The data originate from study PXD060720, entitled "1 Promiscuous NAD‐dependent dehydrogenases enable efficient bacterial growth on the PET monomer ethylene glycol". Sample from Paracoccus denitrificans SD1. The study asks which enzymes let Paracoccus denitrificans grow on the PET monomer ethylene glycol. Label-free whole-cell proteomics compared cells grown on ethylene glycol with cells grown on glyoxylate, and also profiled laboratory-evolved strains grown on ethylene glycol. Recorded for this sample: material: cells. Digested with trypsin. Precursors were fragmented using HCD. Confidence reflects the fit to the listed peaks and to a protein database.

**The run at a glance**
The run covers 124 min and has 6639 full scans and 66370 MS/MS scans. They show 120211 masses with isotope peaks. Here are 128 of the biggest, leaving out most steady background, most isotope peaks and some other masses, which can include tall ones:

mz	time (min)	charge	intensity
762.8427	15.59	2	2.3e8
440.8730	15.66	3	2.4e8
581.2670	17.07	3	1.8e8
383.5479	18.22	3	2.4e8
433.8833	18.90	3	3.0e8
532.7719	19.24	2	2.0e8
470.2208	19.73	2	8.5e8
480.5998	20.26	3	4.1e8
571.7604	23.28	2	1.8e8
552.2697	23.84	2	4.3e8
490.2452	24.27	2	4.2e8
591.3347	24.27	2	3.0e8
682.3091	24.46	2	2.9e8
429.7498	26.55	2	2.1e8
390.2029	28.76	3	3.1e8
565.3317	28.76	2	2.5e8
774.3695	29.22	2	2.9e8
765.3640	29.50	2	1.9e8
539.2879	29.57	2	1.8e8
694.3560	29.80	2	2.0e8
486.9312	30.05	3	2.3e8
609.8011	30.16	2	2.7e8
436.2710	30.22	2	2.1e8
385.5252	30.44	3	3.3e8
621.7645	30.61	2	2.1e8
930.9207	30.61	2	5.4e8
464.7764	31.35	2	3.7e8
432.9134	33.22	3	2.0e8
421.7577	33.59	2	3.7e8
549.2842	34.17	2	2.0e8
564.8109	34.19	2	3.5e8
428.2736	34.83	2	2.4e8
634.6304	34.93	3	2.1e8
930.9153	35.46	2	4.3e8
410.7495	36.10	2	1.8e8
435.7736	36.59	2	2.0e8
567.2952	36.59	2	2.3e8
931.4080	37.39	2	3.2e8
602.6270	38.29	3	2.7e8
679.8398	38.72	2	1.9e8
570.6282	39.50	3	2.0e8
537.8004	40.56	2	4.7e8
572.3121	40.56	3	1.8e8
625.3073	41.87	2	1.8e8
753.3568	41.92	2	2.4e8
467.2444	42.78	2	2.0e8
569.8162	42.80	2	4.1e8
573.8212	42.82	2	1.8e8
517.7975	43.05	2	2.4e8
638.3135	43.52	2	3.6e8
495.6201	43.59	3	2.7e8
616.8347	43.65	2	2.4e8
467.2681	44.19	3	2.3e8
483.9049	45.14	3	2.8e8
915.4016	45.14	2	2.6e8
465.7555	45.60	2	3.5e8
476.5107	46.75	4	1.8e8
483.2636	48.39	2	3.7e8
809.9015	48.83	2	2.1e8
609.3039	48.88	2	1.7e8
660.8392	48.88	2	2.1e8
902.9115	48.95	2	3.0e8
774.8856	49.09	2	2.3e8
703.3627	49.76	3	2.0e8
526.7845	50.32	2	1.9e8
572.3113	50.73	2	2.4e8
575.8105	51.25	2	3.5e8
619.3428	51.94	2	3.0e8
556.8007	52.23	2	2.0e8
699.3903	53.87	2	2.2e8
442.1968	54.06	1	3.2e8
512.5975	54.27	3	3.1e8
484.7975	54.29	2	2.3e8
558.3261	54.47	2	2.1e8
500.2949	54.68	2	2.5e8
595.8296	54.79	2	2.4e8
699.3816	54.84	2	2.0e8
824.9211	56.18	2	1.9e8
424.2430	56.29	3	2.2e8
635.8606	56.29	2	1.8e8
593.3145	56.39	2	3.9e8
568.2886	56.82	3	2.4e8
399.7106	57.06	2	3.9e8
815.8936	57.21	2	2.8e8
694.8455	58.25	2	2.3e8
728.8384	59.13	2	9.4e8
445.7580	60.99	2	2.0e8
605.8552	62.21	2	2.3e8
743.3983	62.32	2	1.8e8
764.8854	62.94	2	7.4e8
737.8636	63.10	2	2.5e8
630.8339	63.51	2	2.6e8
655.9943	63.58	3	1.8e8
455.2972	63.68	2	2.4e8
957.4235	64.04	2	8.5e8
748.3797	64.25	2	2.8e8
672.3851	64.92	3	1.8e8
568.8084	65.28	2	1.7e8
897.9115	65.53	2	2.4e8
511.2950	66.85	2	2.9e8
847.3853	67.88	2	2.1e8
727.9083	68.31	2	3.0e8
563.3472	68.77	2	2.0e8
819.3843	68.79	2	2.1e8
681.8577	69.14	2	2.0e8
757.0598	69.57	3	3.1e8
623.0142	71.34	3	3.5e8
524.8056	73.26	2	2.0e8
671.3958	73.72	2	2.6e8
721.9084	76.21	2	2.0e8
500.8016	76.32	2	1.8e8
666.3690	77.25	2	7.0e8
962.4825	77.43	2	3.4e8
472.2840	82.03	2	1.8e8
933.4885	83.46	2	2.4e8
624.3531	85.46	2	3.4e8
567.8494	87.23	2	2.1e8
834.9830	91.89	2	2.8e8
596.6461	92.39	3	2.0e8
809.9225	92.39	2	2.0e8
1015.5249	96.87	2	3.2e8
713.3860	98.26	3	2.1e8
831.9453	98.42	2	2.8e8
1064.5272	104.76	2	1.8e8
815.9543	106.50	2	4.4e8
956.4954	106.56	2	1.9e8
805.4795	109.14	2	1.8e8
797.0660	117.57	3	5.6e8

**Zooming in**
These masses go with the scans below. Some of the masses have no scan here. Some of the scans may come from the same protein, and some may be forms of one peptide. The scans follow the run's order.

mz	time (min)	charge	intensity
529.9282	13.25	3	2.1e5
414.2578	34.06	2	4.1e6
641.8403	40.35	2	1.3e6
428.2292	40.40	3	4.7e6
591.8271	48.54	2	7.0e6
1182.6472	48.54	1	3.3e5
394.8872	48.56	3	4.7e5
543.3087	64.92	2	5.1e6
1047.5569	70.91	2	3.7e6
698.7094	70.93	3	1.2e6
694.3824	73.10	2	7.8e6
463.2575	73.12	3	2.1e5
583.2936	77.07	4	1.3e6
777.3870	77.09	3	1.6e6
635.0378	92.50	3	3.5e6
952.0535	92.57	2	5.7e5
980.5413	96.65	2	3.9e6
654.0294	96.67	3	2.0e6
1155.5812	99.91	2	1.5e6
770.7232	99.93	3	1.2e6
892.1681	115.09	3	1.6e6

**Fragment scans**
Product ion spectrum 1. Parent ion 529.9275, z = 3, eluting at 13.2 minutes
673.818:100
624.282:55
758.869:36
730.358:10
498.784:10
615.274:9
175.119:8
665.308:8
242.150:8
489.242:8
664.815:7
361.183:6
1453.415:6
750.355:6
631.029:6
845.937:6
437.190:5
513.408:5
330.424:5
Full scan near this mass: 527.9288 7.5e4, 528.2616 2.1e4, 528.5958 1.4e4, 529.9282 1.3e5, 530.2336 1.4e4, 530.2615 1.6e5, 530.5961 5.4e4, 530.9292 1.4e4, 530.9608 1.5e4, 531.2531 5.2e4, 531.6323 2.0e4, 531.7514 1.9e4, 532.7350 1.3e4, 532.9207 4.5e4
Call: AGIVQRDETEQGER
ID confidence: 99%
Ion assignments:
673.818:100 "y11++"
624.282:55 "y10++"
758.869:36 "y13++"
730.358:10 "y12++"
498.784:10 "unknown"
615.274:9 "y10-H2O++"
175.119:8 "y1"
665.308:8 "y11-NH3++"
242.150:8 "b3"
489.242:8 "y4"
664.815:7 "y11-H2O++"
361.183:6 "y3"
1453.415:6 "unknown"
750.355:6 "y13-NH3++"
631.029:6 "unknown"
845.937:6 "unknown"
437.190:5 "unknown"
513.408:5 "unknown"
330.424:5 "unknown"

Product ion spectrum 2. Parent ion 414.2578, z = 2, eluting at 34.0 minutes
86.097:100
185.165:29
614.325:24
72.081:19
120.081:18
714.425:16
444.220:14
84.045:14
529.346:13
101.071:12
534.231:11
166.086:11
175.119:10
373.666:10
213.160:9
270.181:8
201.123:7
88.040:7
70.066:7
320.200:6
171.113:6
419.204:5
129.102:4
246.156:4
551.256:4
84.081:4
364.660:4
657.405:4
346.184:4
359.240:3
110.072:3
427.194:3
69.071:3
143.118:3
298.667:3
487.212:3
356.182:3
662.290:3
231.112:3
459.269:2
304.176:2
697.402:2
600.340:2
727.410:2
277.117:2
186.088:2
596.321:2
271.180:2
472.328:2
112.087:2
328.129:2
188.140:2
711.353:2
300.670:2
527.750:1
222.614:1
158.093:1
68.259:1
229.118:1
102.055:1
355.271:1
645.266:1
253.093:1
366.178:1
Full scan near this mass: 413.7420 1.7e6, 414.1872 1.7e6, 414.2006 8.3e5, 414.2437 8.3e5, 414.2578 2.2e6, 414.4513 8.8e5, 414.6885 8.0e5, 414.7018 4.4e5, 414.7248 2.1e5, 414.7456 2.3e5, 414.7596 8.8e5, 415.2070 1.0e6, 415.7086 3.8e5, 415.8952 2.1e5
Call: IGQGLLAR
ID confidence: 99%
Ion assignments:
86.097:100 "immonium L/I"
185.165:29 "unknown"
614.325:24 "unknown"
72.081:19 "unknown"
120.081:18 "unknown"
714.425:16 "y7"
444.220:14 "unknown"
84.045:14 "immonium Q-NH3"
529.346:13 "y5"
101.071:12 "immonium Q"
534.231:11 "unknown"
166.086:11 "unknown"
175.119:10 "y1"
373.666:10 "unknown"
213.160:9 "unknown"
270.181:8 "unknown"
201.123:7 "unknown"
88.040:7 "unknown"
70.066:7 "unknown"
320.200:6 "unknown"
171.113:6 "b2"
419.204:5 "unknown"
129.102:4 "unknown"
246.156:4 "y2"
551.256:4 "unknown"
84.081:4 "unknown"
364.660:4 "unknown"
657.405:4 "y6"
346.184:4 "unknown"
359.240:3 "y3"
110.072:3 "unknown"
427.194:3 "unknown"
69.071:3 "unknown"
143.118:3 "a2"
298.667:3 "unknown"
487.212:3 "unknown"
356.182:3 "unknown"
662.290:3 "unknown"
231.112:3 "unknown"
459.269:2 "unknown"
304.176:2 "unknown"
697.402:2 "y7-NH3"
600.340:2 "unknown"
727.410:2 "unknown"
277.117:2 "unknown"
186.088:2 "unknown"
596.321:2 "unknown"
271.180:2 "unknown"
472.328:2 "y4"
112.087:2 "immonium R-NH3"
328.129:2 "unknown"
188.140:2 "unknown"
711.353:2 "unknown"
300.670:2 "unknown"
527.750:1 "unknown"
222.614:1 "unknown"
158.093:1 "y1-NH3"
68.259:1 "unknown"
229.118:1 "unknown"
102.055:1 "unknown"
355.271:1 "unknown"
645.266:1 "unknown"
253.093:1 "unknown"
366.178:1 "unknown"
Likely co-fragmented peptide: VIGLPGDR (2+), giving 213.160 b2, 270.181 b3, 444.220 y4, 614.325 y6, 727.410 y7

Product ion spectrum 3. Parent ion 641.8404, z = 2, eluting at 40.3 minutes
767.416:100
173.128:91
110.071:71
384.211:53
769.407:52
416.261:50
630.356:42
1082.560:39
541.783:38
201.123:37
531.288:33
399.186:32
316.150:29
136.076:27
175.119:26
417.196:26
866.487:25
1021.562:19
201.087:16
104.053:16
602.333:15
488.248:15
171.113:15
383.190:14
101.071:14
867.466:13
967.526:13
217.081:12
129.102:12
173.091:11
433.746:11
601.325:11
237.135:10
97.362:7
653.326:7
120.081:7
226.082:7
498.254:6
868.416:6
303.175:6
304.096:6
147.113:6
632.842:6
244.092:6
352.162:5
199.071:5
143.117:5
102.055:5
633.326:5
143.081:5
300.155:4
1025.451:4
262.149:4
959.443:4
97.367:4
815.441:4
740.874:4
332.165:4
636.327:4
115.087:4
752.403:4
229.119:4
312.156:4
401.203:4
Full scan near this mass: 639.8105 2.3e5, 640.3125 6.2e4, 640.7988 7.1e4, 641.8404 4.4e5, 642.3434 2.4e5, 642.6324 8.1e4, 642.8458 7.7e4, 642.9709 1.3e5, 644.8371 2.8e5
Call: SIDTVHVDLGAR
ID confidence: 99%
Ion assignments:
767.416:100 "y7"
173.128:91 "a2"
110.071:71 "immonium H"
384.211:53 "y7++"
769.407:52 "unknown"
416.261:50 "y4"
630.356:42 "y6"
1082.560:39 "y10"
541.783:38 "y10++"
201.123:37 "b2"
531.288:33 "y5"
399.186:32 "b4-H2O"
316.150:29 "b3"
136.076:27 "unknown"
175.119:26 "y1"
417.196:26 "b4"
866.487:25 "y8"
1021.562:19 "unknown"
201.087:16 "unknown"
104.053:16 "unknown"
602.333:15 "unknown"
488.248:15 "unknown"
171.113:15 "internal-LG"
383.190:14 "unknown"
101.071:14 "unknown"
867.466:13 "unknown"
967.526:13 "y9"
217.081:12 "internal-DT"
129.102:12 "unknown"
173.091:11 "unknown"
433.746:11 "y8++"
601.325:11 "unknown"
237.135:10 "internal-VH"
97.362:7 "unknown"
653.326:7 "b6"
120.081:7 "unknown"
226.082:7 "unknown"
498.254:6 "b5-H2O"
868.416:6 "unknown"
303.175:6 "y3"
304.096:6 "unknown"
147.113:6 "unknown"
632.842:6 "parent-H2O++"
244.092:6 "unknown"
352.162:5 "internal-HVD"
199.071:5 "internal-DT-H2O"
143.117:5 "internal-LG-CO"
102.055:5 "unknown"
633.326:5 "parent-NH3++"
143.081:5 "unknown"
300.155:4 "unknown"
1025.451:4 "unknown"
262.149:4 "unknown"
959.443:4 "unknown"
97.367:4 "unknown"
815.441:4 "unknown"
740.874:4 "unknown"
332.165:4 "unknown"
636.327:4 "unknown"
115.087:4 "unknown"
752.403:4 "unknown"
229.119:4 "internal-ID"
312.156:4 "unknown"
401.203:4 "unknown"

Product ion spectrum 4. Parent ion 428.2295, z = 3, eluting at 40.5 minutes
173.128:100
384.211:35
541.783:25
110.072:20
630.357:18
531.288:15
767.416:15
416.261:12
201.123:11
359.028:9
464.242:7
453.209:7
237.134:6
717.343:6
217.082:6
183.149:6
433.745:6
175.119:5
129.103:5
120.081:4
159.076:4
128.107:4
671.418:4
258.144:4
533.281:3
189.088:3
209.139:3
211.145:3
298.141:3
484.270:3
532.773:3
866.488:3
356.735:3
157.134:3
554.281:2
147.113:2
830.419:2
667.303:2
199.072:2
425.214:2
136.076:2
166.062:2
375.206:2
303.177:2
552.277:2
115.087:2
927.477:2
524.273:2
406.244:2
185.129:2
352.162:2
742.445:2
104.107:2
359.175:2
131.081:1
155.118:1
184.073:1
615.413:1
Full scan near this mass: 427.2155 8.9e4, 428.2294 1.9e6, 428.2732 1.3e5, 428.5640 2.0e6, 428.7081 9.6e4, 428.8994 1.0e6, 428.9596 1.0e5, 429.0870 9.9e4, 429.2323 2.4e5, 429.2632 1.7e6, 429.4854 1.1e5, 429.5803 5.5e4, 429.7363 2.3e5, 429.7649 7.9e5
The same neutral mass as scan 3, in a different charge state and at about the same time. Recurring here: scan 3's y4, y5, y6, y7, y7++, y8, y8++ and y10++.
Call: SIDTVHVDLGAR
ID confidence: 99%
Ion assignments:
173.128:100 "a2"
384.211:35 "y7++"
541.783:25 "y10++"
110.072:20 "immonium H"
630.357:18 "y6"
531.288:15 "y5"
767.416:15 "y7"
416.261:12 "y4"
201.123:11 "b2"
359.028:9 "unknown"
464.242:7 "unknown"
453.209:7 "internal-DTVH"
237.134:6 "internal-VH"
717.343:6 "unknown"
217.082:6 "internal-DT"
183.149:6 "unknown"
433.745:6 "y8++"
175.119:5 "y1"
129.103:5 "unknown"
120.081:4 "unknown"
159.076:4 "unknown"
128.107:4 "unknown"
671.418:4 "unknown"
258.144:4 "unknown"
533.281:3 "unknown"
189.088:3 "internal-DT-CO"
209.139:3 "internal-VH-CO"
211.145:3 "unknown"
298.141:3 "b3-H2O"
484.270:3 "y9++"
532.773:3 "y10-H2O++"
866.488:3 "y8"
356.735:3 "unknown"
157.134:3 "unknown"
554.281:2 "unknown"
147.113:2 "unknown"
830.419:2 "unknown"
667.303:2 "unknown"
199.072:2 "internal-DT-H2O"
425.214:2 "unknown"
136.076:2 "unknown"
166.062:2 "unknown"
375.206:2 "y7-H2O++"
303.177:2 "y3"
552.277:2 "unknown"
115.087:2 "unknown"
927.477:2 "unknown"
524.273:2 "unknown"
406.244:2 "unknown"
185.129:2 "unknown"
352.162:2 "internal-HVD"
742.445:2 "unknown"
104.107:2 "unknown"
359.175:2 "unknown"
131.081:1 "unknown"
155.118:1 "unknown"
184.073:1 "unknown"
615.413:1 "unknown"

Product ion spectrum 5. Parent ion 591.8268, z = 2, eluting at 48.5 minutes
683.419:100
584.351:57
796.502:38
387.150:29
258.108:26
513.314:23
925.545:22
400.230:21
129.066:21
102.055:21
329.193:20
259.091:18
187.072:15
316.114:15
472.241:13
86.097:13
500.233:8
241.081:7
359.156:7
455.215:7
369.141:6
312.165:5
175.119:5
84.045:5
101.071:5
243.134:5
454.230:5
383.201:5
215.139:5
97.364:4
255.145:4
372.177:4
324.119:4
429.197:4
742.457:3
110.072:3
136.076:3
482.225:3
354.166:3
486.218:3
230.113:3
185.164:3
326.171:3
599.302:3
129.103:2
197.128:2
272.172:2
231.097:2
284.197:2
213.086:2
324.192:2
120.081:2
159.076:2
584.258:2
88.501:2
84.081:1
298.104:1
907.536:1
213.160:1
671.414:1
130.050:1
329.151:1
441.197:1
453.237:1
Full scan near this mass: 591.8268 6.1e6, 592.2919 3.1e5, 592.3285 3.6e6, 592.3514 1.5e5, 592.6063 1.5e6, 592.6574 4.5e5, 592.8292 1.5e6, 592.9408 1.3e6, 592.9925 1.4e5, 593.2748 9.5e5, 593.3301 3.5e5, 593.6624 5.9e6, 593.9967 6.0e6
Call: AGEEIVALAGPR
ID confidence: 99%
Ion assignments:
683.419:100 "y7"
584.351:57 "y6"
796.502:38 "y8"
387.150:29 "b4"
258.108:26 "b3"
513.314:23 "y5"
925.545:22 "y9"
400.230:21 "y4"
129.066:21 "b2"
102.055:21 "immonium E"
329.193:20 "y3"
259.091:18 "internal-EE"
187.072:15 "internal-GE"
316.114:15 "internal-GEE"
472.241:13 "a5"
86.097:13 "immonium L/I"
500.233:8 "b5"
241.081:7 "internal-EE-H2O"
359.156:7 "a4"
455.215:7 "unknown"
369.141:6 "b4-H2O"
312.165:5 "y3-NH3"
175.119:5 "y1"
84.045:5 "immonium E-H2O"
101.071:5 "a2"
243.134:5 "internal-EI"
454.230:5 "unknown"
383.201:5 "y4-NH3"
215.139:5 "internal-EI-CO"
97.364:4 "unknown"
255.145:4 "y2-NH3"
372.177:4 "internal-EEI"
324.119:4 "unknown"
429.197:4 "internal-GEEI"
742.457:3 "unknown"
110.072:3 "unknown"
136.076:3 "unknown"
482.225:3 "b5-H2O"
354.166:3 "internal-EEI-H2O"
486.218:3 "unknown"
230.113:3 "a3"
185.164:3 "internal-IV-CO"
326.171:3 "unknown"
599.302:3 "b6"
129.103:2 "unknown"
197.128:2 "unknown"
272.172:2 "y2"
231.097:2 "internal-EE-CO"
284.197:2 "internal-IVA"
213.086:2 "unknown"
324.192:2 "unknown"
120.081:2 "unknown"
159.076:2 "internal-GE-CO"
584.258:2 "unknown"
88.501:2 "unknown"
84.081:1 "unknown"
298.104:1 "internal-GEE-H2O"
907.536:1 "y9-H2O"
213.160:1 "internal-IV"
671.414:1 "unknown"
130.050:1 "unknown"
329.151:1 "unknown"
441.197:1 "unknown"
453.237:1 "unknown"

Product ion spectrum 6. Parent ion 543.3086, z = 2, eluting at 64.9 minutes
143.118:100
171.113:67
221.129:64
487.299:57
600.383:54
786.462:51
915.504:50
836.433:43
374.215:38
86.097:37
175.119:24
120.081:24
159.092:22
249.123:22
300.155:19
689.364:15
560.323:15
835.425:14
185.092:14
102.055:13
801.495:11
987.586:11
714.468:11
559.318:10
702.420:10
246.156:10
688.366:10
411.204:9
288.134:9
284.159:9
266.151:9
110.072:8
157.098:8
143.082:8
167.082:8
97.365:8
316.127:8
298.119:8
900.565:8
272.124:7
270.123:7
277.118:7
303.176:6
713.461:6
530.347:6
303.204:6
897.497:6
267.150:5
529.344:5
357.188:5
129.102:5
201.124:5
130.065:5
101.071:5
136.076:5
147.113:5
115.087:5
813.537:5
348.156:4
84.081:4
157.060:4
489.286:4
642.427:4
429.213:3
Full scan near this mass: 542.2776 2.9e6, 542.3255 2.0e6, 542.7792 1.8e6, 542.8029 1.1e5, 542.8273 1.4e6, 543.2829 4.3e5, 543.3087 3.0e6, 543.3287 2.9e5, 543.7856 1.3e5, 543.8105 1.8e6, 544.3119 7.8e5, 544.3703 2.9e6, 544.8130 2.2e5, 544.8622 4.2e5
Call: AVEWLLAQR
ID confidence: 99%
Ion assignments:
143.118:100 "a2"
171.113:67 "b2"
221.129:64 "unknown"
487.299:57 "y4"
600.383:54 "y5"
786.462:51 "y6"
915.504:50 "y7"
836.433:43 "unknown"
374.215:38 "y3"
86.097:37 "immonium L/I"
175.119:24 "y1"
120.081:24 "unknown"
159.092:22 "immonium W"
249.123:22 "unknown"
300.155:19 "b3"
689.364:15 "unknown"
560.323:15 "unknown"
835.425:14 "unknown"
185.092:14 "unknown"
102.055:13 "immonium E"
801.495:11 "unknown"
987.586:11 "unknown"
714.468:11 "unknown"
559.318:10 "unknown"
702.420:10 "unknown"
246.156:10 "unknown"
688.366:10 "unknown"
411.204:9 "internal-EWL-H2O"
288.134:9 "internal-EW-CO"
284.159:9 "unknown"
266.151:9 "unknown"
110.072:8 "unknown"
157.098:8 "unknown"
143.082:8 "unknown"
167.082:8 "unknown"
97.365:8 "unknown"
316.127:8 "internal-EW"
298.119:8 "internal-EW-H2O"
900.565:8 "unknown"
272.124:7 "unknown"
270.123:7 "unknown"
277.118:7 "unknown"
303.176:6 "y2"
713.461:6 "unknown"
530.347:6 "unknown"
303.204:6 "unknown"
897.497:6 "y7-H2O"
267.150:5 "unknown"
529.344:5 "unknown"
357.188:5 "y3-NH3"
129.102:5 "unknown"
201.124:5 "unknown"
130.065:5 "unknown"
101.071:5 "immonium Q"
136.076:5 "unknown"
147.113:5 "unknown"
115.087:5 "unknown"
813.537:5 "unknown"
348.156:4 "unknown"
84.081:4 "unknown"
157.060:4 "unknown"
489.286:4 "unknown"
642.427:4 "unknown"
429.213:3 "internal-EWL"

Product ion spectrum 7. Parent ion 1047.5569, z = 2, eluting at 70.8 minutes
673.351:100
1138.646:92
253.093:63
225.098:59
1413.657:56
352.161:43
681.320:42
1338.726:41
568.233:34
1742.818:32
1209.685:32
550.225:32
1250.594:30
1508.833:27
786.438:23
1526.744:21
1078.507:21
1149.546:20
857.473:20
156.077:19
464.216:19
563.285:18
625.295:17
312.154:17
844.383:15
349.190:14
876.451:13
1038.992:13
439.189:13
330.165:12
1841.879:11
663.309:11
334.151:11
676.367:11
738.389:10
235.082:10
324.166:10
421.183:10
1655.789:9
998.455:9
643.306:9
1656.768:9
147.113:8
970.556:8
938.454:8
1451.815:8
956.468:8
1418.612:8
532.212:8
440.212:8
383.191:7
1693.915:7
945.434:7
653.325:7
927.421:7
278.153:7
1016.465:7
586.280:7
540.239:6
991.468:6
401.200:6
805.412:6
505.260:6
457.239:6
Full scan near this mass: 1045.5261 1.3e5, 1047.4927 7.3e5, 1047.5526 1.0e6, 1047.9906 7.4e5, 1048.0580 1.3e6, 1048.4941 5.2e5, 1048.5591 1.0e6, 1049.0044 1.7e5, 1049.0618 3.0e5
Call: ESLAGQGIEAPALALPAGEATK
ID confidence: 99%
Ion assignments:
673.351:100 "y7"
1138.646:92 "y12"
253.093:63 "unknown"
225.098:59 "unknown"
1413.657:56 "unknown"
352.161:43 "unknown"
681.320:42 "unknown"
1338.726:41 "y14"
568.233:34 "unknown"
1742.818:32 "unknown"
1209.685:32 "y13"
550.225:32 "unknown"
1250.594:30 "unknown"
1508.833:27 "y16"
786.438:23 "y8"
1526.744:21 "unknown"
1078.507:21 "unknown"
1149.546:20 "unknown"
857.473:20 "y9"
156.077:19 "unknown"
464.216:19 "unknown"
563.285:18 "unknown"
625.295:17 "b7-H2O"
312.154:17 "b3-H2O"
844.383:15 "unknown"
349.190:14 "unknown"
876.451:13 "unknown"
1038.992:13 "unknown"
439.189:13 "unknown"
330.165:12 "b3"
1841.879:11 "unknown"
663.309:11 "unknown"
334.151:11 "unknown"
676.367:11 "unknown"
738.389:10 "unknown"
235.082:10 "unknown"
324.166:10 "unknown"
421.183:10 "unknown"
1655.789:9 "unknown"
998.455:9 "unknown"
643.306:9 "b7"
1656.768:9 "unknown"
147.113:8 "y1"
970.556:8 "y10"
938.454:8 "b10-H2O"
1451.815:8 "y15"
956.468:8 "b10"
1418.612:8 "unknown"
532.212:8 "unknown"
440.212:8 "b5-H2O"
383.191:7 "b4-H2O"
1693.915:7 "y18"
945.434:7 "unknown"
653.325:7 "unknown"
927.421:7 "unknown"
278.153:7 "unknown"
1016.465:7 "unknown"
586.280:7 "b6"
540.239:6 "unknown"
991.468:6 "unknown"
401.200:6 "b4"
805.412:6 "unknown"
505.260:6 "y5"
457.239:6 "unknown"

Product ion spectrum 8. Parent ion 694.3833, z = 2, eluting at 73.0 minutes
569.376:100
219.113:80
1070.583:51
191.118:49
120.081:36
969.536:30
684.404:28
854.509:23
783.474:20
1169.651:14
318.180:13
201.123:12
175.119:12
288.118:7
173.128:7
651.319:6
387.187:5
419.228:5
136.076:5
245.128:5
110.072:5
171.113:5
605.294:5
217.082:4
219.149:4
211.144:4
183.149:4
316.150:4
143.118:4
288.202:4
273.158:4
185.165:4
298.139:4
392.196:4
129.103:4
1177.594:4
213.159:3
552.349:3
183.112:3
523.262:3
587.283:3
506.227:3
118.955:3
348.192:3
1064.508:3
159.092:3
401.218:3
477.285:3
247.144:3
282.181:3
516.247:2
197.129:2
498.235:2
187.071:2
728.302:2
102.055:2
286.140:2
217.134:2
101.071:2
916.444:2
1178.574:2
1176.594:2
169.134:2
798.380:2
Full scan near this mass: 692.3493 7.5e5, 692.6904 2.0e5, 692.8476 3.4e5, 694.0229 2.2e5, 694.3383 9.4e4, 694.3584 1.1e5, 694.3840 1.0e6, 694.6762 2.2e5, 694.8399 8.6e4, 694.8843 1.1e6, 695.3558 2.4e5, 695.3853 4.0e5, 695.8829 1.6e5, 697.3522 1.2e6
Call: AFVTDAVDPALLR
ID confidence: 99%
Ion assignments:
569.376:100 "y5"
219.113:80 "b2"
1070.583:51 "y10"
191.118:49 "a2"
120.081:36 "immonium F"
969.536:30 "y9"
684.404:28 "y6"
854.509:23 "y8"
783.474:20 "y7"
1169.651:14 "y11"
318.180:13 "b3"
201.123:12 "internal-VT"
175.119:12 "y1"
288.118:7 "internal-TDA"
173.128:7 "internal-VT-CO"
651.319:6 "unknown"
387.187:5 "internal-VTDA"
419.228:5 "b4"
136.076:5 "unknown"
245.128:5 "unknown"
110.072:5 "unknown"
171.113:5 "internal-AV"
605.294:5 "b6"
217.082:4 "internal-TD"
219.149:4 "internal-FV-CO"
211.144:4 "unknown"
183.149:4 "unknown"
316.150:4 "internal-VTD"
143.118:4 "internal-AV-CO"
288.202:4 "y2"
273.158:4 "unknown"
185.165:4 "unknown"
298.139:4 "internal-VTD-H2O"
392.196:4 "unknown"
129.103:4 "unknown"
1177.594:4 "unknown"
213.159:3 "unknown"
552.349:3 "y5-NH3"
183.112:3 "internal-VT-H2O"
523.262:3 "unknown"
587.283:3 "b6-H2O"
506.227:3 "unknown"
118.955:3 "unknown"
348.192:3 "internal-FVT"
1064.508:3 "unknown"
159.092:3 "unknown"
401.218:3 "b4-H2O"
477.285:3 "unknown"
247.144:3 "internal-FV"
282.181:3 "internal-PAL"
516.247:2 "b5-H2O"
197.129:2 "unknown"
498.235:2 "unknown"
187.071:2 "internal-DA"
728.302:2 "unknown"
102.055:2 "unknown"
286.140:2 "internal-DAV"
217.134:2 "unknown"
101.071:2 "unknown"
916.444:2 "b9"
1178.574:2 "unknown"
1176.594:2 "unknown"
169.134:2 "unknown"
798.380:2 "unknown"

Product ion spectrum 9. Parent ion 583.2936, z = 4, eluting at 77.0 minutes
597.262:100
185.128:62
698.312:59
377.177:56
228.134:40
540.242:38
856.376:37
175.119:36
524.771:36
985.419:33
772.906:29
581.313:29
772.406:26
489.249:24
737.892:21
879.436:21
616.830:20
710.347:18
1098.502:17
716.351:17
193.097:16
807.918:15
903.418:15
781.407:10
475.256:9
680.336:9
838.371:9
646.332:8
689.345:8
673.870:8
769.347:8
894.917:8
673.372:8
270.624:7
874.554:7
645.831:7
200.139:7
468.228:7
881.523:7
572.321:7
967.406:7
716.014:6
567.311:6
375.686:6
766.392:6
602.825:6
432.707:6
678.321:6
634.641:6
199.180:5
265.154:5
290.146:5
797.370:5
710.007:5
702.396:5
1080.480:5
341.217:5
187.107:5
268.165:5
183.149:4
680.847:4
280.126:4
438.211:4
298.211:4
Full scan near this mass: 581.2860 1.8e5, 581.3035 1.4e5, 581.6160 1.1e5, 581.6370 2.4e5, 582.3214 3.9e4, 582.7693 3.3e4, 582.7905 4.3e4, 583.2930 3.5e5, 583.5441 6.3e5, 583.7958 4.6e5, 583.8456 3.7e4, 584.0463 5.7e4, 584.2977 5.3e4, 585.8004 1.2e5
Call: ALLNLGHTFGHALESATGYSDR
ID confidence: 99%
Ion assignments:
597.262:100 "y5"
185.128:62 "b2"
698.312:59 "y6"
377.177:56 "y3"
228.134:40 "internal-LN"
540.242:38 "y4"
856.376:37 "y8"
175.119:36 "y1"
524.771:36 "unknown"
985.419:33 "y9"
772.906:29 "b15-NH3++"
581.313:29 "b11++"
772.406:26 "b15-H2O++"
489.249:24 "unknown"
737.892:21 "b14++"
879.436:21 "unknown"
616.830:20 "b12++"
710.347:18 "unknown"
1098.502:17 "y10"
716.351:17 "unknown"
193.097:16 "unknown"
807.918:15 "b16-H2O++"
903.418:15 "y17++"
781.407:10 "b15++"
475.256:9 "unknown"
680.336:9 "unknown"
838.371:9 "y8-H2O"
646.332:8 "unknown"
689.345:8 "unknown"
673.870:8 "b13++ iso1"
769.347:8 "y7"
894.917:8 "unknown"
673.372:8 "b13++"
270.624:7 "y4++"
874.554:7 "unknown"
645.831:7 "unknown"
200.139:7 "internal-LN-CO"
468.228:7 "unknown"
881.523:7 "unknown"
572.321:7 "unknown"
967.406:7 "y9-H2O"
716.014:6 "y20+++"
567.311:6 "unknown"
375.686:6 "unknown"
766.392:6 "unknown"
602.825:6 "unknown"
432.707:6 "unknown"
678.321:6 "y19+++"
634.641:6 "unknown"
199.180:5 "unknown"
265.154:5 "unknown"
290.146:5 "y2"
797.370:5 "y15-H2O++"
710.007:5 "unknown"
702.396:5 "b7-NH3"
1080.480:5 "y10-H2O"
341.217:5 "internal-LLN"
187.107:5 "unknown"
268.165:5 "unknown"
183.149:4 "unknown"
680.847:4 "unknown"
280.126:4 "unknown"
438.211:4 "unknown"
298.211:4 "b3"

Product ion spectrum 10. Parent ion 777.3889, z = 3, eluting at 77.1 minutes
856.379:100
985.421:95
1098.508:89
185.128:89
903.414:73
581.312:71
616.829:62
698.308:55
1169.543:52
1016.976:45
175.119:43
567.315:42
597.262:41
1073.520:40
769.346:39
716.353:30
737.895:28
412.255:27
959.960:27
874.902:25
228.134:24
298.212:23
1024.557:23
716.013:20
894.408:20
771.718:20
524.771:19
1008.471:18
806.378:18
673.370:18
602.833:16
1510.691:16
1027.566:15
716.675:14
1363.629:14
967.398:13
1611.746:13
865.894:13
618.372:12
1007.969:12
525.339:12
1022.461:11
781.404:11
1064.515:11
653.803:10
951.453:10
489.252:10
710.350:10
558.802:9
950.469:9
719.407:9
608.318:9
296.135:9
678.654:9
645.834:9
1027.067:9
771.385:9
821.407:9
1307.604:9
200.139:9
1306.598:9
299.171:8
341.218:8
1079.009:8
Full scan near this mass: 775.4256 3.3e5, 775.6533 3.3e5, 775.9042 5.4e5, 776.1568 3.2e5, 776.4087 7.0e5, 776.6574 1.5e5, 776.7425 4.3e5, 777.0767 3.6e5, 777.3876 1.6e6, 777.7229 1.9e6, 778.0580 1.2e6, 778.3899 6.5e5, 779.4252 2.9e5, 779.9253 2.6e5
Same neutral mass as scan 9, in a different charge state and at about the same time. Shared peaks include scan 9's y5, y6, y7, y8, y9, y10, y17++ and y20+++.
Call: ALLNLGHTFGHALESATGYSDR
ID confidence: 99%
Ion assignments:
856.379:100 "y8"
985.421:95 "y9"
1098.508:89 "y10"
185.128:89 "b2"
903.414:73 "y17++"
581.312:71 "b11++"
616.829:62 "b12++"
698.308:55 "y6"
1169.543:52 "y11"
1016.976:45 "y19++"
175.119:43 "y1"
567.315:42 "unknown"
597.262:41 "y5"
1073.520:40 "y20++"
769.346:39 "y7"
716.353:30 "y20+++ iso1"
737.895:28 "b14++"
412.255:27 "b4"
959.960:27 "y18++"
874.902:25 "y16++"
228.134:24 "internal-LN"
298.212:23 "b3"
1024.557:23 "b10"
716.013:20 "y20+++"
894.408:20 "y17-H2O++"
771.718:20 "parent-NH3+++"
524.771:19 "unknown"
1008.471:18 "y19-NH3++"
806.378:18 "y15++"
673.370:18 "b13++"
602.833:16 "unknown"
1510.691:16 "y14"
1027.566:15 "unknown"
716.675:14 "unknown"
1363.629:14 "y13"
967.398:13 "unknown"
1611.746:13 "y15"
865.894:13 "y16-H2O++"
618.372:12 "unknown"
1007.969:12 "y19-H2O++"
525.339:12 "b5"
1022.461:11 "unknown"
781.404:11 "b15++"
1064.515:11 "y20-H2O++"
653.803:10 "y12++"
951.453:10 "unknown"
489.252:10 "unknown"
710.350:10 "unknown"
558.802:9 "unknown"
950.469:9 "unknown"
719.407:9 "unknown"
608.318:9 "b12-NH3++"
296.135:9 "internal-GHT"
678.654:9 "unknown"
645.834:9 "unknown"
1027.067:9 "unknown"
771.385:9 "parent-H2O+++"
821.407:9 "unknown"
1307.604:9 "y12 iso1"
200.139:9 "internal-LN-CO"
1306.598:9 "y12"
299.171:8 "unknown"
341.218:8 "internal-LLN"
1079.009:8 "unknown"

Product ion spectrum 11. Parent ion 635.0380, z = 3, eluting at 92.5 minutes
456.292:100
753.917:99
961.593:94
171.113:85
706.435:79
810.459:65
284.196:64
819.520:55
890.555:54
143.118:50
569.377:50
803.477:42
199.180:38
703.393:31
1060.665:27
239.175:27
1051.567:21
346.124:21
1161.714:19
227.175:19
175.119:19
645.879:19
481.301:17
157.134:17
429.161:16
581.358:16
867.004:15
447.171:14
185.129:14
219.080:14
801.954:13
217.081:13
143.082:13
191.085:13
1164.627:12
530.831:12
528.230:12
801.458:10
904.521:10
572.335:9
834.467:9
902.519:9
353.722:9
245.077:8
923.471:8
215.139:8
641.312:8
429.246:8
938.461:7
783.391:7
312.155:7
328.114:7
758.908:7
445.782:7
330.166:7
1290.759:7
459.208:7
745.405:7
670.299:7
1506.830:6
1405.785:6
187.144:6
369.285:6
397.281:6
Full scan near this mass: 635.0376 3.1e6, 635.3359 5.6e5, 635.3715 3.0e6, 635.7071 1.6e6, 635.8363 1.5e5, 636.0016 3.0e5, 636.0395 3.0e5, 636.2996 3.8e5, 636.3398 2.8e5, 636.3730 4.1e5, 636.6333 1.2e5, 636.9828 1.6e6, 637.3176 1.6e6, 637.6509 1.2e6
Call: VAILTDETVAALHLPALR
ID confidence: 99%
Ion assignments:
456.292:100 "y4"
753.917:99 "y14++"
961.593:94 "y9"
171.113:85 "b2"
706.435:79 "y6"
810.459:65 "y15++"
284.196:64 "b3"
819.520:55 "y7"
890.555:54 "y8"
143.118:50 "a2"
569.377:50 "y5"
803.477:42 "unknown"
199.180:38 "internal-IL-CO"
703.393:31 "y13++"
1060.665:27 "y10"
239.175:27 "unknown"
1051.567:21 "unknown"
346.124:21 "internal-TDE"
1161.714:19 "y11"
227.175:19 "internal-IL"
175.119:19 "y1"
645.879:19 "y12++"
481.301:17 "y9++"
157.134:17 "internal-AI-CO"
429.161:16 "unknown"
581.358:16 "y11++"
867.004:15 "y16++"
447.171:14 "internal-TDET"
185.129:14 "internal-AI"
219.080:14 "unknown"
801.954:13 "y15-H2O++ iso1"
217.081:13 "internal-TD"
143.082:13 "internal-AA"
191.085:13 "unknown"
1164.627:12 "unknown"
530.831:12 "y10++"
528.230:12 "unknown"
801.458:10 "y15-H2O++"
904.521:10 "unknown"
572.335:9 "unknown"
834.467:9 "unknown"
902.519:9 "y17++"
353.722:9 "y6++"
245.077:8 "internal-DE"
923.471:8 "unknown"
215.139:8 "internal-LT"
641.312:8 "unknown"
429.246:8 "unknown"
938.461:7 "unknown"
783.391:7 "unknown"
312.155:7 "internal-LTD-H2O"
328.114:7 "internal-TDE-H2O"
758.908:7 "unknown"
445.782:7 "y8++"
330.166:7 "internal-LTD"
1290.759:7 "y12"
459.208:7 "internal-LTDE"
745.405:7 "y14-NH3++"
670.299:7 "unknown"
1506.830:6 "y14"
1405.785:6 "y13"
187.144:6 "internal-LT-CO"
369.285:6 "a4"
397.281:6 "b4"

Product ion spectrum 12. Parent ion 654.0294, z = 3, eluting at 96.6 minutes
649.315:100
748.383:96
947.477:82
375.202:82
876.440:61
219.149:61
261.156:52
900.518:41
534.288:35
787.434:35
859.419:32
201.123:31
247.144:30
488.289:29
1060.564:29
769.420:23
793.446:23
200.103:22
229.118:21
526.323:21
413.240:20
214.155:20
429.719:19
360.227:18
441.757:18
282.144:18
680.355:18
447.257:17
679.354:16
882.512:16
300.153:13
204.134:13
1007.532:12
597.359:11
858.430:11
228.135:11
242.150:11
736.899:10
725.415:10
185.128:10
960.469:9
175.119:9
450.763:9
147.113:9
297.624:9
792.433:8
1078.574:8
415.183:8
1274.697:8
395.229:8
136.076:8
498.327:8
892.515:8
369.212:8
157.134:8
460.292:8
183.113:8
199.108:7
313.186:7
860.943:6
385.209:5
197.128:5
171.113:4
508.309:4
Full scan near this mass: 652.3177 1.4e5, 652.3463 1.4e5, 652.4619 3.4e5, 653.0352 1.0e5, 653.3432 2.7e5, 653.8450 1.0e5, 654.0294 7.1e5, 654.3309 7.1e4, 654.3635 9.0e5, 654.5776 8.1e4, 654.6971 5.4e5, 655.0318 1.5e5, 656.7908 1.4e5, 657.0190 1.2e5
Call: FVQIPTTLLAQVDSSVGGK
ID confidence: 99%
Ion assignments:
649.315:100 "y7"
748.383:96 "y8"
947.477:82 "y10"
375.202:82 "b3"
876.440:61 "y9"
219.149:61 "a2"
261.156:52 "y3"
900.518:41 "b8"
534.288:35 "y6"
787.434:35 "b7"
859.419:32 "y9-NH3"
201.123:31 "unknown"
247.144:30 "b2"
488.289:29 "b4"
1060.564:29 "y11"
769.420:23 "b7-H2O"
793.446:23 "y16++"
200.103:22 "internal-AQ"
229.118:21 "unknown"
526.323:21 "internal-PTTLL"
413.240:20 "internal-IPTT"
214.155:20 "internal-QI-CO"
429.719:19 "y9-H2O++"
360.227:18 "y4"
441.757:18 "unknown"
282.144:18 "unknown"
680.355:18 "unknown"
447.257:17 "y5"
679.354:16 "unknown"
882.512:16 "b8-H2O"
300.153:13 "unknown"
204.134:13 "y2"
1007.532:12 "unknown"
597.359:11 "internal-PTTLLA"
858.430:11 "y9-H2O"
228.135:11 "internal-VQ"
242.150:11 "internal-QI"
736.899:10 "y15++"
725.415:10 "unknown"
185.128:10 "internal-LA"
960.469:9 "unknown"
175.119:9 "unknown"
450.763:9 "unknown"
147.113:9 "y1"
297.624:9 "unknown"
792.433:8 "unknown"
1078.574:8 "unknown"
415.183:8 "unknown"
1274.697:8 "y13"
395.229:8 "unknown"
136.076:8 "unknown"
498.327:8 "unknown"
892.515:8 "unknown"
369.212:8 "unknown"
157.134:8 "internal-LA-CO"
460.292:8 "a4"
183.113:8 "unknown"
199.108:7 "internal-PT"
313.186:7 "internal-LAQ"
860.943:6 "unknown"
385.209:5 "unknown"
197.128:5 "unknown"
171.113:4 "internal-PT-CO"
508.309:4 "unknown"
Likely co-fragmented peptide: DLADVLGNFVSR (2+), giving 175.119 y1, 229.118 b2, 300.153 b3, 415.183 b4, 679.354 y6, 792.433 y7

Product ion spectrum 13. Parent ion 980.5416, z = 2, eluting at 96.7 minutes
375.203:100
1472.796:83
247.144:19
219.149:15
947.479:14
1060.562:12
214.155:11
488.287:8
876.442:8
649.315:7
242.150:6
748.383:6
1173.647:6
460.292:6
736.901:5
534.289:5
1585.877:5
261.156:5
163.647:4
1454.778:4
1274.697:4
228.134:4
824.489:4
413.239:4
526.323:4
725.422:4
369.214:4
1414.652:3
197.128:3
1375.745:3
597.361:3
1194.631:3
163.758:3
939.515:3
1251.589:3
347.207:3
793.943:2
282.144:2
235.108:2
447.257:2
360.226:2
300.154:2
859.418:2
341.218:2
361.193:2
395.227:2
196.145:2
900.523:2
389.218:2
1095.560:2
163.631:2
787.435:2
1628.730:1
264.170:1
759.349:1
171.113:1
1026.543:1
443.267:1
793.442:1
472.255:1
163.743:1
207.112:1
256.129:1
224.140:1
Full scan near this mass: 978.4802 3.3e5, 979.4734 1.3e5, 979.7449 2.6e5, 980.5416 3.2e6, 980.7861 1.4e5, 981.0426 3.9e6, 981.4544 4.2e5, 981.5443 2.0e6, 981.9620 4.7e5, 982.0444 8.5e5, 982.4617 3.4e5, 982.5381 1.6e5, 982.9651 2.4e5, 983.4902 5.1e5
The same neutral mass as scan 12, in a different charge state and at about the same time. The peaks in common include scan 12's y7, y8, y9, y10, y11, y13, y15++ and y16++.
Call: FVQIPTTLLAQVDSSVGGK
ID confidence: 99%
Ion assignments:
375.203:100 "b3"
1472.796:83 "y15"
247.144:19 "b2"
219.149:15 "a2"
947.479:14 "y10"
1060.562:12 "y11"
214.155:11 "internal-QI-CO"
488.287:8 "b4"
876.442:8 "y9"
649.315:7 "y7"
242.150:6 "internal-QI"
748.383:6 "y8"
1173.647:6 "y12"
460.292:6 "a4"
736.901:5 "y15++"
534.289:5 "y6"
1585.877:5 "y16"
261.156:5 "y3"
163.647:4 "unknown"
1454.778:4 "y15-H2O"
1274.697:4 "y13"
228.134:4 "internal-VQ"
824.489:4 "unknown"
413.239:4 "internal-IPTT"
526.323:4 "internal-PTTLL"
725.422:4 "unknown"
369.214:4 "unknown"
1414.652:3 "unknown"
197.128:3 "unknown"
1375.745:3 "y14"
597.361:3 "internal-PTTLLA"
1194.631:3 "unknown"
163.758:3 "unknown"
939.515:3 "unknown"
1251.589:3 "unknown"
347.207:3 "a3"
793.943:2 "y16++ iso1"
282.144:2 "internal-PTT-H2O"
235.108:2 "unknown"
447.257:2 "y5"
360.226:2 "y4"
300.154:2 "internal-PTT"
859.418:2 "y9-NH3"
341.218:2 "internal-VQI"
361.193:2 "unknown"
395.227:2 "unknown"
196.145:2 "unknown"
900.523:2 "b8"
389.218:2 "unknown"
1095.560:2 "unknown"
163.631:2 "unknown"
787.435:2 "b7"
1628.730:1 "unknown"
264.170:1 "unknown"
759.349:1 "unknown"
171.113:1 "unknown"
1026.543:1 "unknown"
443.267:1 "unknown"
793.442:1 "y16++"
472.255:1 "unknown"
163.743:1 "unknown"
207.112:1 "unknown"
256.129:1 "unknown"
224.140:1 "unknown"

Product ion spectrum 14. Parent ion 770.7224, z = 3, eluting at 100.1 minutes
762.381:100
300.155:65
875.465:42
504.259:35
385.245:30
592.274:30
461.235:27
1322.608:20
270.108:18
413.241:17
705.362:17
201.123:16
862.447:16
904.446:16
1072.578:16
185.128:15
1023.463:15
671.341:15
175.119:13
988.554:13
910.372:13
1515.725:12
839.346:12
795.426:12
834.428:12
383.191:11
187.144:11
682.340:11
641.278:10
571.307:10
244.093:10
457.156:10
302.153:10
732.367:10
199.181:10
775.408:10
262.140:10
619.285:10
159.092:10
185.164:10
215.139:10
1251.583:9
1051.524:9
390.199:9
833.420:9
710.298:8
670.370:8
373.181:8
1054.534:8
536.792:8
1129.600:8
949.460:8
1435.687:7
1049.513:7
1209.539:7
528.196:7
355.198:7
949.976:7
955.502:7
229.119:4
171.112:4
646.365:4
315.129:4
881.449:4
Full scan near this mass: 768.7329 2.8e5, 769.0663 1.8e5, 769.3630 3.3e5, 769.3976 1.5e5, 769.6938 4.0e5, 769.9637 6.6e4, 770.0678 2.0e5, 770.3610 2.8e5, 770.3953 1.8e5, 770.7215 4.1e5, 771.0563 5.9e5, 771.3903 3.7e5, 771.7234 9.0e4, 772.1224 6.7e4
Call: IADIPGDLPDDEALIGLMAQDK
ID confidence: 99%
Ion assignments:
762.381:100 "y7"
300.155:65 "b3"
875.465:42 "y8"
504.259:35 "unknown"
385.245:30 "a4"
592.274:30 "y5"
461.235:27 "y4"
1322.608:20 "b13"
270.108:18 "internal-PGD"
413.241:17 "b4"
705.362:17 "y6"
201.123:16 "internal-DI-CO"
862.447:16 "unknown"
904.446:16 "unknown"
1072.578:16 "unknown"
185.128:15 "b2"
1023.463:15 "unknown"
671.341:15 "unknown"
175.119:13 "unknown"
988.554:13 "y9"
910.372:13 "unknown"
1515.725:12 "y14"
839.346:12 "unknown"
795.426:12 "b8"
834.428:12 "unknown"
383.191:11 "internal-DIPG"
187.144:11 "unknown"
682.340:11 "b7"
641.278:10 "internal-PDDEAL"
571.307:10 "unknown"
244.093:10 "internal-QD"
457.156:10 "internal-PDDE"
302.153:10 "internal-GLM"
732.367:10 "unknown"
199.181:10 "unknown"
775.408:10 "unknown"
262.140:10 "y2"
619.285:10 "unknown"
159.092:10 "unknown"
185.164:10 "unknown"
215.139:10 "unknown"
1251.583:9 "b12"
1051.524:9 "unknown"
390.199:9 "y3"
833.420:9 "unknown"
710.298:8 "unknown"
670.370:8 "unknown"
373.181:8 "y7-NH3++"
1054.534:8 "unknown"
536.792:8 "unknown"
1129.600:8 "unknown"
949.460:8 "y18++"
1435.687:7 "b14"
1049.513:7 "unknown"
1209.539:7 "unknown"
528.196:7 "internal-PDDEA"
355.198:7 "unknown"
949.976:7 "unknown"
955.502:7 "unknown"
229.119:4 "internal-DI"
171.112:4 "internal-IG"
646.365:4 "unknown"
315.129:4 "internal-AQD"
881.449:4 "unknown"

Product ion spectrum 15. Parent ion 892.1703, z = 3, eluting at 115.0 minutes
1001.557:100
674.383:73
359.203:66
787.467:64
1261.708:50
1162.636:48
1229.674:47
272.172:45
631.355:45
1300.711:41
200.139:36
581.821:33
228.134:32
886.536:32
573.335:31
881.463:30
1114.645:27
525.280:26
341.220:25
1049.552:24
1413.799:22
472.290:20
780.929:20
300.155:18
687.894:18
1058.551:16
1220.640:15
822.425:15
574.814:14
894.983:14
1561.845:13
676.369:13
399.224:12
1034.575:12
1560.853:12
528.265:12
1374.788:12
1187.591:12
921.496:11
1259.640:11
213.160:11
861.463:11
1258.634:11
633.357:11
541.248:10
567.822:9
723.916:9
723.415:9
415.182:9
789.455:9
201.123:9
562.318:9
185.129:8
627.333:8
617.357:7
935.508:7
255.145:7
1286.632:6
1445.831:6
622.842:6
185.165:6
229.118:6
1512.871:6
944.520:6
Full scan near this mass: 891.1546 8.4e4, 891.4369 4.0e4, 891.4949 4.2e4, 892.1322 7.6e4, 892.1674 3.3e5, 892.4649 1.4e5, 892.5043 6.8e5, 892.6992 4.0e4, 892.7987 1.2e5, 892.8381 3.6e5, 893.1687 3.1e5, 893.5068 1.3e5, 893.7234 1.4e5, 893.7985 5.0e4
Call: NLIGAFHQPALVLADIDVLTTLSPR
ID confidence: 99%
Ion assignments:
1001.557:100 "y9"
674.383:73 "y6"
359.203:66 "y3"
787.467:64 "y7"
1261.708:50 "b12"
1162.636:48 "b11"
1229.674:47 "y11"
272.172:45 "y2"
631.355:45 "b12++"
1300.711:41 "y12"
200.139:36 "a2"
581.821:33 "b11++"
228.134:32 "b2"
886.536:32 "y8"
573.335:31 "y5"
881.463:30 "b8"
1114.645:27 "y10"
525.280:26 "b10++"
341.220:25 "b3"
1049.552:24 "b10"
1413.799:22 "y13"
472.290:20 "y4"
780.929:20 "b15++"
300.155:18 "internal-LAD"
687.894:18 "b13++"
1058.551:16 "unknown"
1220.640:15 "unknown"
822.425:15 "unknown"
574.814:14 "unknown"
894.983:14 "b17++"
1561.845:13 "b15 iso1"
676.369:13 "unknown"
399.224:12 "internal-VLAD"
1034.575:12 "unknown"
1560.853:12 "b15"
528.265:12 "unknown"
1374.788:12 "b13"
1187.591:12 "unknown"
921.496:11 "unknown"
1259.640:11 "unknown"
213.160:11 "internal-LV"
861.463:11 "unknown"
1258.634:11 "unknown"
633.357:11 "unknown"
541.248:10 "unknown"
567.822:9 "unknown"
723.916:9 "b14++ iso1"
723.415:9 "b14++"
415.182:9 "internal-ADID"
789.455:9 "unknown"
201.123:9 "internal-LS"
562.318:9 "unknown"
185.129:8 "internal-AL"
627.333:8 "unknown"
617.357:7 "unknown"
935.508:7 "b18-H2O++"
255.145:7 "y2-NH3"
1286.632:6 "unknown"
1445.831:6 "b14"
622.842:6 "b12-NH3++"
185.165:6 "internal-LV-CO"
229.118:6 "internal-DI"
1512.871:6 "y14"
944.520:6 "b18++"

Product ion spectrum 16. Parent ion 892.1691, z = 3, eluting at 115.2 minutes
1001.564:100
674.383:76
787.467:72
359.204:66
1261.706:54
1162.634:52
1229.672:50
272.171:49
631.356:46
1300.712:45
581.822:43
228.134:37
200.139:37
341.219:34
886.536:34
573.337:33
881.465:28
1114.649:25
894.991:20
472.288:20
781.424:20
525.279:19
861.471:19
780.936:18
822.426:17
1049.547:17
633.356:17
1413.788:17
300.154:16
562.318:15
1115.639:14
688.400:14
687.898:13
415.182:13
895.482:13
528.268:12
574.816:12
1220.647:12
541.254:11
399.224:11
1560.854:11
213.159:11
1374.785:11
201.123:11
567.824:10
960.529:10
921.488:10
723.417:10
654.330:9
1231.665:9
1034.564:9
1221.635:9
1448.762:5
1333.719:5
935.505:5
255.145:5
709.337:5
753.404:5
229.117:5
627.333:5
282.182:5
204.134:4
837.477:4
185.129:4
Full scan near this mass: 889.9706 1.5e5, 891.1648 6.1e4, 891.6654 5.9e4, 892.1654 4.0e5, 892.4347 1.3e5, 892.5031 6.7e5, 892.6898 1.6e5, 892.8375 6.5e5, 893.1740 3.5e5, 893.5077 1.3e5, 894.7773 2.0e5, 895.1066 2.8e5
The same precursor as scan 15 and at about the same time. Shared peaks include scan 15's y6, y7, y8, y9, y10, y11, y12 and y13.
Call: NLIGAFHQPALVLADIDVLTTLSPR
ID confidence: 99%
Ion assignments:
1001.564:100 "y9"
674.383:76 "y6"
787.467:72 "y7"
359.204:66 "y3"
1261.706:54 "b12"
1162.634:52 "b11"
1229.672:50 "y11"
272.171:49 "y2"
631.356:46 "b12++"
1300.712:45 "y12"
581.822:43 "b11++"
228.134:37 "b2"
200.139:37 "a2"
341.219:34 "b3"
886.536:34 "y8"
573.337:33 "y5"
881.465:28 "b8"
1114.649:25 "y10"
894.991:20 "b17++"
472.288:20 "y4"
781.424:20 "unknown"
525.279:19 "b10++"
861.471:19 "unknown"
780.936:18 "b15++"
822.426:17 "unknown"
1049.547:17 "b10"
633.356:17 "unknown"
1413.788:17 "y13"
300.154:16 "internal-LAD"
562.318:15 "unknown"
1115.639:14 "unknown"
688.400:14 "b13++ iso1"
687.898:13 "b13++"
415.182:13 "internal-ADID"
895.482:13 "unknown"
528.268:12 "unknown"
574.816:12 "unknown"
1220.647:12 "unknown"
541.254:11 "unknown"
399.224:11 "internal-VLAD"
1560.854:11 "b15"
213.159:11 "internal-LV"
1374.785:11 "b13"
201.123:11 "internal-LS"
567.824:10 "unknown"
960.529:10 "unknown"
921.488:10 "unknown"
723.417:10 "b14++"
654.330:9 "unknown"
1231.665:9 "unknown"
1034.564:9 "unknown"
1221.635:9 "unknown"
1448.762:5 "unknown"
1333.719:5 "unknown"
935.505:5 "unknown"
255.145:5 "y2-NH3"
709.337:5 "unknown"
753.404:5 "b7"
229.117:5 "internal-DI"
627.333:5 "unknown"
282.182:5 "internal-PAL"
204.134:4 "unknown"
837.477:4 "b16++"
185.129:4 "internal-AL"

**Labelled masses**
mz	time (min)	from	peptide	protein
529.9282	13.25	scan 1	AGIVQRDETEQGER	aroB
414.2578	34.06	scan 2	IGQGLLAR	aroB
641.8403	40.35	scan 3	SIDTVHVDLGAR	aroB
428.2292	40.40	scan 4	SIDTVHVDLGAR	aroB
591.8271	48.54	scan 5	AGEEIVALAGPR	aroB
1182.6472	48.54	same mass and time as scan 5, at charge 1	AGEEIVALAGPR	aroB
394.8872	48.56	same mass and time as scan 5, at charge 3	AGEEIVALAGPR	aroB
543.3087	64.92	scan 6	AVEWLLAQR	aroB
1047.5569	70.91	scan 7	ESLAGQGIEAPALALPAGEATK	aroB
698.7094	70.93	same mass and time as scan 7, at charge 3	ESLAGQGIEAPALALPAGEATK	aroB
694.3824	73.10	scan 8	AFVTDAVDPALLR	aroB
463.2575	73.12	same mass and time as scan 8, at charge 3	AFVTDAVDPALLR	aroB
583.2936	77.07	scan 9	ALLNLGHTFGHALESATGYSDR	aroB
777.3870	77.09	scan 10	ALLNLGHTFGHALESATGYSDR	aroB
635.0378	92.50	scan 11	VAILTDETVAALHLPALR	aroB
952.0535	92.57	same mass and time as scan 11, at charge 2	VAILTDETVAALHLPALR	aroB
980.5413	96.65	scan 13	FVQIPTTLLAQVDSSVGGK	aroB
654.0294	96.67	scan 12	FVQIPTTLLAQVDSSVGGK	aroB
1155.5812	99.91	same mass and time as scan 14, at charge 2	IADIPGDLPDDEALIGLMAQDK	aroB
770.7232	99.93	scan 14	IADIPGDLPDDEALIGLMAQDK	aroB
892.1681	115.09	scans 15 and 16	NLIGAFHQPALVLADIDVLTTLSPR	aroB

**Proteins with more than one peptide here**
- Scans 1, 2, 3, 4, 5, 6, 7, 8, 9, 10, 11, 12, 13, 14, 15 and 16: 12 peptides of 3-dehydroquinate synthase (aroB, A1B1J4). These scans cover residues 2-13, 19-38, 40-79, 87-95, 127-145, 155-179, 229-264, 309-330 and 348-360 of its 367 residues.